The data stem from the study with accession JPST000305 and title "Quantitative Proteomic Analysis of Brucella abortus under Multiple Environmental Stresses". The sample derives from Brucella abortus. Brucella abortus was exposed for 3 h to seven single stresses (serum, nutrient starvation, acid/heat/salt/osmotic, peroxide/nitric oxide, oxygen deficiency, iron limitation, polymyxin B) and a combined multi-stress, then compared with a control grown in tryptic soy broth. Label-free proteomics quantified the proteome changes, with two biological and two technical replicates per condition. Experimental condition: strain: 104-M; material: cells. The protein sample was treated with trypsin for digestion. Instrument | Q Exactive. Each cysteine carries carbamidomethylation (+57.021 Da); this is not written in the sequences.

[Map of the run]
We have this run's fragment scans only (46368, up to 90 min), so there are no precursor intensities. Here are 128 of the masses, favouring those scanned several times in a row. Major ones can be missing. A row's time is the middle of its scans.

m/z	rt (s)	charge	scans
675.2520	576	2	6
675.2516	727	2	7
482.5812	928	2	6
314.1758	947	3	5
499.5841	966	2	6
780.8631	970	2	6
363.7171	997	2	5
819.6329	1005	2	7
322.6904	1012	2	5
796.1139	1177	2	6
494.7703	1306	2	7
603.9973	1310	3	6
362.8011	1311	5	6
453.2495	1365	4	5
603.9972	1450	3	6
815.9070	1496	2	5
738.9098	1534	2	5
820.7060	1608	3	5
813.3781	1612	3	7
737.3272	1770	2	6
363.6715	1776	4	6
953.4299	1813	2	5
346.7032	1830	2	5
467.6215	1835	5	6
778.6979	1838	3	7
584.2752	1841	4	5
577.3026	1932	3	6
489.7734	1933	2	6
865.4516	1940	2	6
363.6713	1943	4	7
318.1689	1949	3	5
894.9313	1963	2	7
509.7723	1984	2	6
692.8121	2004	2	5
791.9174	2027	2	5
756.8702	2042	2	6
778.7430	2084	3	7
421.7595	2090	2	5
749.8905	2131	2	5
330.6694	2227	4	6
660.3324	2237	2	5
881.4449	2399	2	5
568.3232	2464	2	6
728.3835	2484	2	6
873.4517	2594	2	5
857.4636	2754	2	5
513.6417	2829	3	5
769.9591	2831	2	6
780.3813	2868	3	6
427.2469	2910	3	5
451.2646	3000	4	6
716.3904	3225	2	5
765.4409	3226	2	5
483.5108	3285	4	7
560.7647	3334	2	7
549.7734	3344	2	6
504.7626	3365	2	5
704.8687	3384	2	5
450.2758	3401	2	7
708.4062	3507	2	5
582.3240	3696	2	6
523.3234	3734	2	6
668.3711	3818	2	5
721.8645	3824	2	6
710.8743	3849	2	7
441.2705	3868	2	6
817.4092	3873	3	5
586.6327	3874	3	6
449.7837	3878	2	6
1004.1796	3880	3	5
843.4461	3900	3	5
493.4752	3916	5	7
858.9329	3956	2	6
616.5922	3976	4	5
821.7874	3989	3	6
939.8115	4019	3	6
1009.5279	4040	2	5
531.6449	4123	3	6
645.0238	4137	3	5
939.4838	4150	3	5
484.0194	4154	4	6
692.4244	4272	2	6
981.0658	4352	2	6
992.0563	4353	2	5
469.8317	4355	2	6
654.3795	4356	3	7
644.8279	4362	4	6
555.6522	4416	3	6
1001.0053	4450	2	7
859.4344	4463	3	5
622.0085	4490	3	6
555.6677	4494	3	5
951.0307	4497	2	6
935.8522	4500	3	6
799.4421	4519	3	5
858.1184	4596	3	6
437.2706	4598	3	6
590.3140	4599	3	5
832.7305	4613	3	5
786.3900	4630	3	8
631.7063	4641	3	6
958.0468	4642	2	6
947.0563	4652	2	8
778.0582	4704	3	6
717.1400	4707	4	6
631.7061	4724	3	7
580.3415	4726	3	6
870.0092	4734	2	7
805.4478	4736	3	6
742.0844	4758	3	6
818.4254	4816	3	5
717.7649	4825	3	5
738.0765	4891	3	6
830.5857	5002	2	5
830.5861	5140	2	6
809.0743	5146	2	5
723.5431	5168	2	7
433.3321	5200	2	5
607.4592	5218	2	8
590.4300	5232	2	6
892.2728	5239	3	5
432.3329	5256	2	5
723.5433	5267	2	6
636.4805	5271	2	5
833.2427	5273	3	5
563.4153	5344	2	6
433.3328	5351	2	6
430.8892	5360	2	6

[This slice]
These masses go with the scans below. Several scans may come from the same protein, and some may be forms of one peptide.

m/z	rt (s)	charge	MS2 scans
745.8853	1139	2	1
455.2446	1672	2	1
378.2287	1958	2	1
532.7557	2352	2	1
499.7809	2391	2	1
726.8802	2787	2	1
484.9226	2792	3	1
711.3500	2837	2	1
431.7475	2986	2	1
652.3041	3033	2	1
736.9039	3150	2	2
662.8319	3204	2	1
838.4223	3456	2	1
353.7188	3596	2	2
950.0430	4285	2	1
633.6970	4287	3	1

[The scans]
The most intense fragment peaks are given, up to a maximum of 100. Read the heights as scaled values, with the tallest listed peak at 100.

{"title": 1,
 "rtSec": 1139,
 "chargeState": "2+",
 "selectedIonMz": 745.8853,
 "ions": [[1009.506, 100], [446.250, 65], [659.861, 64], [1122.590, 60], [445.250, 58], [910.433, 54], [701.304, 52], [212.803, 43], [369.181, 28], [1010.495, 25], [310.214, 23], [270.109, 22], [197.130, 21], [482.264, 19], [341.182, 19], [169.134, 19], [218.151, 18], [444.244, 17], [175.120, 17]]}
Identified fragments: 175.120 -> y1+, 910.433 -> y7+, 1009.506 -> y8+, 1122.590 -> y9+, 659.861 -> y11++, 270.109 -> b3+, 369.181 -> b4+, 482.264 -> b5+, 341.182 -> a4+, 169.134 -> int. PV-CO, 197.130 -> int. PV, 310.214 -> int. PVI
Ranking:
  GDPVIVEKDEHPR 99%

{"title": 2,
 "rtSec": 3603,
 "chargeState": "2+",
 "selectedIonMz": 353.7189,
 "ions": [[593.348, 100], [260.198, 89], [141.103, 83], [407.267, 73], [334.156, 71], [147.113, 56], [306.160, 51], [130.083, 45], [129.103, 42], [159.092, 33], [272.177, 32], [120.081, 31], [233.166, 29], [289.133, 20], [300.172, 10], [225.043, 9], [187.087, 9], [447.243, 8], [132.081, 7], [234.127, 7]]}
Identified fragments: nothing assigned
Ranking: unknown

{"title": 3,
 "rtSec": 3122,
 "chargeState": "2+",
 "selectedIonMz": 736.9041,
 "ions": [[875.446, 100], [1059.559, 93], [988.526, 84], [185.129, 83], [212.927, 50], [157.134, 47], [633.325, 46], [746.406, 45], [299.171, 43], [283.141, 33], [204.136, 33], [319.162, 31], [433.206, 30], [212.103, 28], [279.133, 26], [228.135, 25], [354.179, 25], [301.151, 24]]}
Identified fragments: 204.136 -> y2+, 319.162 -> y3+, 433.206 -> y4+, 633.325 -> y6+, 746.406 -> y7+, 875.446 -> y8+, 988.526 -> y9+, 1059.559 -> y10+, 185.129 -> b2+, 301.151 -> y3-H2O+, 157.134 -> a2+, 228.135 -> int. LN
Ranking:
  IAGTAALELSLNN[Deamidated]GK 98%

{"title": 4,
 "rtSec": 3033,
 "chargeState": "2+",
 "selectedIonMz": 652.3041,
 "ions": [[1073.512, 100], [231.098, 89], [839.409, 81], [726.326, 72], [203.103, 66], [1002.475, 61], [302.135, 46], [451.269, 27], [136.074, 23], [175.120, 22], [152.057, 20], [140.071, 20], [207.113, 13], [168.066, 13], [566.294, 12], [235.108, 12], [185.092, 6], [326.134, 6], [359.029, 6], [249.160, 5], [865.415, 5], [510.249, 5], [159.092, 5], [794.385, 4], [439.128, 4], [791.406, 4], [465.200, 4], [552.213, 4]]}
Identified fragments: 175.120 -> y1+, 451.269 -> y3+, 566.294 -> y4+, 726.326 -> y5+, 839.409 -> y6+, 1002.475 -> y7+, 1073.512 -> y8+, 231.098 -> b2+, 302.135 -> b3+, 465.200 -> b4+, 203.103 -> a2+, 207.113 -> int. AY-CO, 235.108 -> int. AY, 439.128 -> int. CDY, 552.213 -> int. YICD, 136.074 -> imm. Y
Ranking:
  TEAYICDYIR 99%

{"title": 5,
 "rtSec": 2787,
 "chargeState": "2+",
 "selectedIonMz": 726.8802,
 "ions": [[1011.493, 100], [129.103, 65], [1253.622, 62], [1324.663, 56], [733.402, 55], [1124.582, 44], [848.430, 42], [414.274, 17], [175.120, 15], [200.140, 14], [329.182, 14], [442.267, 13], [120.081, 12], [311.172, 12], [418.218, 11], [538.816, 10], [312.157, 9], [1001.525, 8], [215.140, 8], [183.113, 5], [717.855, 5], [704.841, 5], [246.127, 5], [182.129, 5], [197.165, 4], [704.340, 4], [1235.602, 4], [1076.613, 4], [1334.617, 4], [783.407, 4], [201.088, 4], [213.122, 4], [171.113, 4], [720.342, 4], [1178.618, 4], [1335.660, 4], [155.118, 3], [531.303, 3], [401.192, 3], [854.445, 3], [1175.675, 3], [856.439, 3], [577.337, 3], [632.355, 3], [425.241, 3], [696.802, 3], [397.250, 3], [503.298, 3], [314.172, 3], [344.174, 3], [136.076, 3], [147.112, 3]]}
Identified fragments: 175.120 -> y1+, 418.218 -> y3+, 531.303 -> y4+, 632.355 -> y5+, 733.402 -> y6+, 848.430 -> y7+, 1011.493 -> y8+, 1124.582 -> y9+, 1253.622 -> y10+, 1324.663 -> y11+, 200.140 -> b2+, 329.182 -> b3+, 442.267 -> b4+, 344.174 -> y2-NH3+, 401.192 -> y3-NH3+, 1235.602 -> y10-H2O+, 182.129 -> b2-H2O+, 183.113 -> b2-NH3+, 311.172 -> b3-H2O+, 312.157 -> b3-NH3+, 425.241 -> b4-NH3+, 414.274 -> a4+, 171.113 -> int. IG, 201.088 -> int. AE, 215.140 -> int. TI, 314.172 -> int. AEI, 136.076 -> imm. Y
Ranking:
  KAEIYDTTIGWR 99%

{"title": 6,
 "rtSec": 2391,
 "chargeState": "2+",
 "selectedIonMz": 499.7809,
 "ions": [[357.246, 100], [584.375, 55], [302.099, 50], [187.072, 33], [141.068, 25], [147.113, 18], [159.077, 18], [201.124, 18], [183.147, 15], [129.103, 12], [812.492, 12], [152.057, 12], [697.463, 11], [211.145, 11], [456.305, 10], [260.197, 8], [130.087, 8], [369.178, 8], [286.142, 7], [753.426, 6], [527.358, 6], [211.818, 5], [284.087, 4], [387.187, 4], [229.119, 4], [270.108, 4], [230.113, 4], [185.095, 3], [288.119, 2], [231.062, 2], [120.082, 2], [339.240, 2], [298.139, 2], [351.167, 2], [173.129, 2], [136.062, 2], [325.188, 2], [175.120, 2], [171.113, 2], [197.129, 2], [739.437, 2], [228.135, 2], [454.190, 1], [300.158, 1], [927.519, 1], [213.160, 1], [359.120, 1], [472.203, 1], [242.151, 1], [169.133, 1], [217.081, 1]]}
Identified fragments: 147.113 -> y1+, 260.197 -> y2+, 527.358 -> y5+, 584.375 -> y6+, 697.463 -> y7+, 812.492 -> y8+, 927.519 -> y9+, 187.072 -> b2+, 302.099 -> b3+, 472.203 -> b5+, 129.103 -> y1-H2O+, 130.087 -> y1-NH3+, 339.240 -> y3-H2O+, 284.087 -> b3-H2O+, 454.190 -> b5-H2O+, 159.077 -> a2+, 169.133 -> int. VP-CO, 171.113 -> int. LG, 197.129 -> int. VP, 201.124 -> int. DL-CO, 211.145 -> int. PL, 228.135 -> int. GAV, 229.119 -> int. DL, 231.062 -> int. DD, 242.151 -> int. LGA, 286.142 -> int. DLG, 325.188 -> int. GAVP
Ranking:
  ADDLGAVPLK 99%

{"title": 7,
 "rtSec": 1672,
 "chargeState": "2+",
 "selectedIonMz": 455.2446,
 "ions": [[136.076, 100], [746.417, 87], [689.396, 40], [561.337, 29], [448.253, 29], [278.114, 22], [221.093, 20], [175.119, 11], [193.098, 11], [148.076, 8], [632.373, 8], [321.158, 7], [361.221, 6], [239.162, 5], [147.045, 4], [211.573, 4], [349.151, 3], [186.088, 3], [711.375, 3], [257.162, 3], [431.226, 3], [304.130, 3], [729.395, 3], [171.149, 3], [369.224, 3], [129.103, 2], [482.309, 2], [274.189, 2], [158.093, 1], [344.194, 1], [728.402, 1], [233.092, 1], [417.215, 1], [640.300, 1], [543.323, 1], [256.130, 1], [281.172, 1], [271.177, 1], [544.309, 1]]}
Identified fragments: 175.119 -> y1+, 274.189 -> y2+, 361.221 -> y3+, 448.253 -> y4+, 561.337 -> y5+, 281.172 -> y5++, 632.373 -> y6+, 689.396 -> y7+, 746.417 -> y8+, 221.093 -> b2+, 278.114 -> b3+, 349.151 -> b4+, 158.093 -> y1-NH3+, 257.162 -> y2-NH3+, 344.194 -> y3-NH3+, 431.226 -> y4-NH3+, 543.323 -> y5-H2O+, 544.309 -> y5-NH3+, 728.402 -> y8-H2O+, 729.395 -> y8-NH3+, 193.098 -> a2+, 321.158 -> a4+, 186.088 -> int. GGA, 136.076 -> imm. Y
Ranking:
  YGGALSSVR 99%

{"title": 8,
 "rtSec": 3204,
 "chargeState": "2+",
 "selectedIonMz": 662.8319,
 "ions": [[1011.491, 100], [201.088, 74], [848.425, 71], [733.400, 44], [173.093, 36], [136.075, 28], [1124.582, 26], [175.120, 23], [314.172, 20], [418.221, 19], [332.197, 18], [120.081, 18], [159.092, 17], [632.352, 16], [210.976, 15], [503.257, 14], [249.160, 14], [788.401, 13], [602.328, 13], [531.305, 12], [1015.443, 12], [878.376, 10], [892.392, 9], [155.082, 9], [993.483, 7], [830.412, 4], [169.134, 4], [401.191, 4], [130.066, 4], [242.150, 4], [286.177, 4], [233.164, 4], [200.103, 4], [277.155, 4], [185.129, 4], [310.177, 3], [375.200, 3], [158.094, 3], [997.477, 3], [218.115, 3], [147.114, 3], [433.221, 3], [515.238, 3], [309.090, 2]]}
Compared with scan 5, the neutral mass is about 128.10 Da lighter. Shared peaks include that scan's y1+, y3+, y4+, y5+, y6+, y7+, y8+ and y9+. Shifted by that mass: scan 5's b3+ to 201.088 (b2+ here), b4+ to 314.172 (b3+ here).
Identified fragments: 175.120 -> y1+, 418.221 -> y3+, 531.305 -> y4+, 632.352 -> y5+, 733.400 -> y6+, 848.425 -> y7+, 1011.491 -> y8+, 1124.582 -> y9+, 201.088 -> b2+, 314.172 -> b3+, 158.094 -> y1-NH3+, 401.191 -> y3-NH3+, 830.412 -> y7-H2O+, 993.483 -> y8-H2O+, 173.093 -> a2+, 286.177 -> a3+, 249.160 -> int. IY-CO, 277.155 -> int. IY, 136.075 -> imm. Y, 159.092 -> imm. W
Ranking:
  AEIYDTTIGWR 99%

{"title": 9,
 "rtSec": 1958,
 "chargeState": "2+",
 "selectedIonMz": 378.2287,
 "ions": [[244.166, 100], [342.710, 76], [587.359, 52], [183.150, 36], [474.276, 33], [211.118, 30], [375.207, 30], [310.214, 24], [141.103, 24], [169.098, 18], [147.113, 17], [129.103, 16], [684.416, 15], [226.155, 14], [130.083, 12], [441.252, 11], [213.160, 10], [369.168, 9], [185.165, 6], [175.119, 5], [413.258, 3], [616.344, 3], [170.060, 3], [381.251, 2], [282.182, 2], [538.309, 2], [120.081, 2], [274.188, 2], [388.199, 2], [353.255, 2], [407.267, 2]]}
Identified fragments: 147.113 -> y1+, 244.166 -> y2+, 375.207 -> y3+, 474.276 -> y4+, 587.359 -> y5+, 684.416 -> y6+, 342.710 -> y6++, 169.098 -> b2+, 282.182 -> b3+, 381.251 -> b4+, 129.103 -> y1-H2O+, 226.155 -> y2-H2O+, 141.103 -> a2+, 353.255 -> a4+, 185.165 -> int. LV-CO, 213.160 -> int. LV, 310.214 -> int. PLV, 441.252 -> int. PLVM, 538.309 -> int. PLVMP
Ranking:
  APLVMPK 99%

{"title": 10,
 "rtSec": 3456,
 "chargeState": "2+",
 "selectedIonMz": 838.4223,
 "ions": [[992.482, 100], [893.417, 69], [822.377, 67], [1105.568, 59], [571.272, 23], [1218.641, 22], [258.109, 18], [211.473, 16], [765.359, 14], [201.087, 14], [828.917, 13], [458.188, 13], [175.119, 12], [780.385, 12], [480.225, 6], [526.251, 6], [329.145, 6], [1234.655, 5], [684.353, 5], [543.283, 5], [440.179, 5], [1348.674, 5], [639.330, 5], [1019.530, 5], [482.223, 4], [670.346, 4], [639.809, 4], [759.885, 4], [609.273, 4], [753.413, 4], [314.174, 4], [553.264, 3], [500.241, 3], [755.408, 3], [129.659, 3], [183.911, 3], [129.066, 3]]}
Identified fragments: 175.119 -> y1+, 480.225 -> y4+, 609.273 -> y5+, 765.359 -> y7+, 822.377 -> y8+, 893.417 -> y9+, 992.482 -> y10+, 1105.568 -> y11+, 1218.641 -> y12+, 129.066 -> b2+, 258.109 -> b3+, 329.145 -> b4+, 458.188 -> b5+, 571.272 -> b6+, 684.353 -> b7+, 440.179 -> b5-H2O+, 553.264 -> b6-H2O+, 201.087 -> int. EA, 314.174 -> int. AEL
Ranking:
  AGEAELIVAGGVESMSR 99%

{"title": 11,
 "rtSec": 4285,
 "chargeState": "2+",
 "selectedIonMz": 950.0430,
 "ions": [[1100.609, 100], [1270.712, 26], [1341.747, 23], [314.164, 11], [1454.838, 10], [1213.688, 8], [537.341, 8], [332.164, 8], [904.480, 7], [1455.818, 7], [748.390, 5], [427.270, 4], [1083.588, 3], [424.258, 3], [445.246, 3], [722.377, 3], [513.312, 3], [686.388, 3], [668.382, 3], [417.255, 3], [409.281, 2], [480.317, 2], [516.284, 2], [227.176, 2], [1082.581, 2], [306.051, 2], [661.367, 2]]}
Identified fragments: 661.367 -> y6+, 748.390 -> y7+, 904.480 -> y9+, 1100.609 -> y11+, 1213.688 -> y12+, 1270.712 -> y13+, 1341.747 -> y14+, 1454.838 -> y15+, 332.164 -> b3+, 445.246 -> b4+, 686.388 -> b7+, 1082.581 -> y11-H2O+, 1083.588 -> y11-NH3+, 668.382 -> b7-H2O+, 417.255 -> a4+, 227.176 -> int. LL
Ranking:
  MSLLLAGLPVGVSGTTINR 99%

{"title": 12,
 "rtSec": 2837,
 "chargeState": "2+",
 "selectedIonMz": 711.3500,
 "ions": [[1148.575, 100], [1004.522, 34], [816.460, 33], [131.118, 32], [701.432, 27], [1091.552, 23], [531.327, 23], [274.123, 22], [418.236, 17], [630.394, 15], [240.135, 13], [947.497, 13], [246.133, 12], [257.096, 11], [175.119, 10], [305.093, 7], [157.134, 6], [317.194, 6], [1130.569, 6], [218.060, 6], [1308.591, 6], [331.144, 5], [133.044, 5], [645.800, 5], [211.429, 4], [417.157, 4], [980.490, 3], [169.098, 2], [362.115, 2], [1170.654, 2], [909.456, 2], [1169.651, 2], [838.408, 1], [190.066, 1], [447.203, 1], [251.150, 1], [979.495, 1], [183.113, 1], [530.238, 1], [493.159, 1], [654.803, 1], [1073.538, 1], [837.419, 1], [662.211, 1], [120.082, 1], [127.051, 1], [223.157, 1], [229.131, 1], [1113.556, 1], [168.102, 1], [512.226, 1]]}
Identified fragments: 175.119 -> y1+, 317.194 -> y3+, 531.327 -> y5+, 630.394 -> y6+, 701.432 -> y7+, 816.460 -> y8+, 947.497 -> y9+, 1004.522 -> y10+, 1091.552 -> y11+, 1148.575 -> y12+, 654.803 -> y13++, 274.123 -> b2+, 331.144 -> b3+, 229.131 -> y2-NH3+, 1073.538 -> y11-H2O+, 1130.569 -> y12-H2O+, 645.800 -> y13-H2O++, 190.066 -> int. CG-CO, 218.060 -> int. CG, 305.093 -> int. CGS, 362.115 -> int. CGSG, 133.044 -> imm. C(cam)
Ranking:
  LCGSGMDAVITAAR 99%

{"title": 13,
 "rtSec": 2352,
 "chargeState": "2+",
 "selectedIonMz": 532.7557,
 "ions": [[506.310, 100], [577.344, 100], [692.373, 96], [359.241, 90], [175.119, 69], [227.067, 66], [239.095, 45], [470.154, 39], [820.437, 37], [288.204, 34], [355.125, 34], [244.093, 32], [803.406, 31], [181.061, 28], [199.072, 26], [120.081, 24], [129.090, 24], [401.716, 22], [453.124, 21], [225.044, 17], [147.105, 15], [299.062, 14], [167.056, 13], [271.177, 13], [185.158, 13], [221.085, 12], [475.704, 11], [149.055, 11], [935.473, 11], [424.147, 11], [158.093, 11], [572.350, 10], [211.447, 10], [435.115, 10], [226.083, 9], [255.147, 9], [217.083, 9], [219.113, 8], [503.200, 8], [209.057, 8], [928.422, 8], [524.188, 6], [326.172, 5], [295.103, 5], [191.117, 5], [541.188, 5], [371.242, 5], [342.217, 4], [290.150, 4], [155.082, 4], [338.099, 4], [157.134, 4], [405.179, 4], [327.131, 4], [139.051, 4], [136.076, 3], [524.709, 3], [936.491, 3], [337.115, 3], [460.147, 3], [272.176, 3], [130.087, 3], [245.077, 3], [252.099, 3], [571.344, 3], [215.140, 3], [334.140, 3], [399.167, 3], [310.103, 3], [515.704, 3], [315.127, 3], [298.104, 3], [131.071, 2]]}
Identified fragments: 175.119 -> y1+, 288.204 -> y2+, 359.241 -> y3+, 506.310 -> y4+, 577.344 -> y5+, 692.373 -> y6+, 820.437 -> y7+, 245.077 -> b2+, 158.093 -> y1-NH3+, 271.177 -> y2-NH3+, 342.217 -> y3-NH3+, 803.406 -> y7-NH3+, 401.716 -> y7-H2O++, 227.067 -> b2-H2O+, 355.125 -> b3-H2O+, 470.154 -> b4-H2O+, 541.188 -> b5-H2O+, 217.083 -> a2+, 191.117 -> int. AF-CO, 219.113 -> int. AF, 244.093 -> int. DQ, 290.150 -> int. AFA, 334.140 -> int. DAF, 405.179 -> int. DAFA, 120.081 -> imm. F
Ranking:
  EDQDAFALR 99%

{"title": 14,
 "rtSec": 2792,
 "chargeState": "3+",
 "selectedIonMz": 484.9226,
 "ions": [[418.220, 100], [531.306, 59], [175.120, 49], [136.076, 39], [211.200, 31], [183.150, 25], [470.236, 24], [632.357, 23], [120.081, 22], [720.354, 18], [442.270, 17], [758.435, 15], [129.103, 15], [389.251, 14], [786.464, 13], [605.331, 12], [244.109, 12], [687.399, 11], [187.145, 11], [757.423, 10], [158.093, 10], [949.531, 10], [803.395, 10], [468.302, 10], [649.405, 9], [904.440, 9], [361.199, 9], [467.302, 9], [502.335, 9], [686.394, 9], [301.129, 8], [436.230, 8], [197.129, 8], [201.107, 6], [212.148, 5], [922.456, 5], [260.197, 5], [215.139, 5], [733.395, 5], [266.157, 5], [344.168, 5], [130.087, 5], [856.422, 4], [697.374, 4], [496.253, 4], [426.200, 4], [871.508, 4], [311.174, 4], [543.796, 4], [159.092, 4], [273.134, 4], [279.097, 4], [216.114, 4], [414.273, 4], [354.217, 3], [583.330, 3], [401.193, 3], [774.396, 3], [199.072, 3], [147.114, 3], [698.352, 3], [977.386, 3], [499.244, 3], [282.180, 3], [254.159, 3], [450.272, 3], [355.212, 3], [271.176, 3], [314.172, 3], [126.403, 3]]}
The same neutral mass as scan 5, at another charge and at about the same time. Recurring here: that scan's b4+, y1+, y3+, y4+, y5+ and y6+.
Identified fragments: 175.120 -> y1+, 361.199 -> y2+, 418.220 -> y3+, 531.306 -> y4+, 266.157 -> y4++, 632.357 -> y5+, 733.395 -> y6+, 442.270 -> b4+, 605.331 -> b5+, 720.354 -> b6+, 922.456 -> b8+, 158.093 -> y1-NH3+, 344.168 -> y2-NH3+, 401.193 -> y3-NH3+, 311.174 -> b3-H2O+, 803.395 -> b7-H2O+, 904.440 -> b8-H2O+, 414.273 -> a4+, 187.145 -> int. TI-CO, 197.129 -> int. TI-H2O, 215.139 -> int. TI, 216.114 -> int. GW-CO, 244.109 -> int. GW, 279.097 -> int. YD, 314.172 -> int. AEI, 136.076 -> imm. Y, 159.092 -> imm. W
Ranking:
  KAEIYDTTIGWR 99%
Another precursor seems to contribute: RPSEIDGVHYHFITIR, 4+, precursor 485.76. Ions: 389.251 -> y3+, 470.236 -> b4+, 502.335 -> y4+, 649.405 -> y5+, 698.352 -> b6+, 786.464 -> y6+, 949.531 -> y7+

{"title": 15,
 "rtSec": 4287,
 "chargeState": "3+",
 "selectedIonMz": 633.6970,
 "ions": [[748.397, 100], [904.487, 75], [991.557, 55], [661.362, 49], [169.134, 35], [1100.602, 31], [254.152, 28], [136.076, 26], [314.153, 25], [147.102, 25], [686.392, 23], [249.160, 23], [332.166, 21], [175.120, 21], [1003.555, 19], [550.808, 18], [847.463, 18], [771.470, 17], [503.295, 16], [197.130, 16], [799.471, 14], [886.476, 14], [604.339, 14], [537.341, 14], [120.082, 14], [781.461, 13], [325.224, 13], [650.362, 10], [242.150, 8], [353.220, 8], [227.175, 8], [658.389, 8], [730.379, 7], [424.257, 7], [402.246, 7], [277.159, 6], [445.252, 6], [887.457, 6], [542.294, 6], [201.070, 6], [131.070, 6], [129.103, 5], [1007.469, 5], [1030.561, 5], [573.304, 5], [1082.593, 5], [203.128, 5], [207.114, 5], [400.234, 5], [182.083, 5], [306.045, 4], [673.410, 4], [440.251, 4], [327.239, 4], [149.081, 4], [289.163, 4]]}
The same neutral mass as scan 11, in a different charge state and at about the same time. Recurring here: scan 11's b3+, b4+, b7+, y6+, y7+, y9+ and y11+.
Identified fragments: 175.120 -> y1+, 289.163 -> y2+, 402.246 -> y3+, 503.295 -> y4+, 604.339 -> y5+, 661.362 -> y6+, 748.397 -> y7+, 847.463 -> y8+, 904.487 -> y9+, 1003.555 -> y10+, 1100.602 -> y11+, 550.808 -> y11++, 332.166 -> b3+, 445.252 -> b4+, 686.392 -> b7+, 799.471 -> b8+, 730.379 -> y7-H2O+, 886.476 -> y9-H2O+, 887.457 -> y9-NH3+, 1082.593 -> y11-H2O+, 542.294 -> y11-NH3++, 201.070 -> b2-H2O+, 314.153 -> b3-H2O+, 781.461 -> b8-H2O+, 169.134 -> int. PV-CO, 197.130 -> int. PV, 227.175 -> int. LL, 242.150 -> int. LAG, 254.152 -> int. PVG, 353.220 -> int. PVGV, 440.251 -> int. PVGVS
Ranking:
  MSLLLAGLPVGVSGTTINR 99%

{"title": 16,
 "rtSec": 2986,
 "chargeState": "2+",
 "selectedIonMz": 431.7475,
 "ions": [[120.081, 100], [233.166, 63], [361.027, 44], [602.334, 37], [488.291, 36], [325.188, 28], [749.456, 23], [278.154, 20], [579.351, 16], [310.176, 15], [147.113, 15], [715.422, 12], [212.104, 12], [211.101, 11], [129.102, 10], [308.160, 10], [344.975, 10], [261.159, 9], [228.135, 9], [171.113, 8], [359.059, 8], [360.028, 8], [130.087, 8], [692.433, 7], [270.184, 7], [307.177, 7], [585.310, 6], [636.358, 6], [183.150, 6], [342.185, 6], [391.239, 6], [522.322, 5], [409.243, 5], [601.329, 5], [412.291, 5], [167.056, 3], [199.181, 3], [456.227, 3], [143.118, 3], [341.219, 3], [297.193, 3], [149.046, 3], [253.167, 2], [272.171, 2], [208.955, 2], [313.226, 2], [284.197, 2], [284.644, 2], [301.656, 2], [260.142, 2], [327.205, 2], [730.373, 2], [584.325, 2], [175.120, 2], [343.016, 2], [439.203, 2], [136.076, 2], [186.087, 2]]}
Identified fragments: 147.113 -> y1+, 278.154 -> y2+, 391.239 -> y3+, 488.291 -> y4+, 602.334 -> y5+, 715.422 -> y6+, 261.159 -> b2+, 129.102 -> y1-H2O+, 130.087 -> y1-NH3+, 260.142 -> y2-H2O+, 585.310 -> y5-NH3+, 233.166 -> a2+, 212.104 -> int. NP, 228.135 -> int. IN, 325.188 -> int. INP, 342.185 -> int. PLM, 456.227 -> int. NPLM, 120.081 -> imm. F
Ranking:
  FINPLMK 99%
Another precursor seems to contribute: LGIGLVYK, 2+, precursor 431.77. Ions: 171.113 -> b2+, 284.197 -> b3+, 310.176 -> y2+, 341.219 -> b4+, 409.243 -> y3+, 579.351 -> y5+, 692.433 -> y6+, 749.456 -> y7+

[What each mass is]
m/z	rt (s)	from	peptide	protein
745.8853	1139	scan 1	GDPVIVEKDEHPR	pcaF
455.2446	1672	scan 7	YGGALSSVR	pcaF
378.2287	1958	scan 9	APLVMPK	pcaF
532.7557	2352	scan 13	EDQDAFALR	pcaF
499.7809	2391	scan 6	ADDLGAVPLK	pcaF
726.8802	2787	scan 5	KAEIYDTTIGWR	pcaF
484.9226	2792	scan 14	KAEIYDTTIGWR	pcaF
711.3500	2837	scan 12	LCGSGMDAVITAAR	pcaF
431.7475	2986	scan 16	FINPLMK	pcaF
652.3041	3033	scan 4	TEAYICDYIR	pcaF
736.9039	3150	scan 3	IAGTAALELSLNN[Deamidated]GK	pcaF
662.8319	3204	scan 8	AEIYDTTIGWR	pcaF
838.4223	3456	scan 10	AGEAELIVAGGVESMSR	pcaF
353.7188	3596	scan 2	no label	-
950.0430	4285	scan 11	MSLLLAGLPVGVSGTTINR	pcaF
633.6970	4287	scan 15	MSLLLAGLPVGVSGTTINR	pcaF

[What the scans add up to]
- Scans 1, 3, 4, 5, 6, 7, 8, 9, 10, 11, 12, 13, 14, 15 and 16: 13 peptides of Thiolase (pcaF, Q2YKP8). These scans cover residues 2-11, 17-35, 70-102, 106-129, 137-155, 179-187, 215-227 and 339-353 of its 374 residues.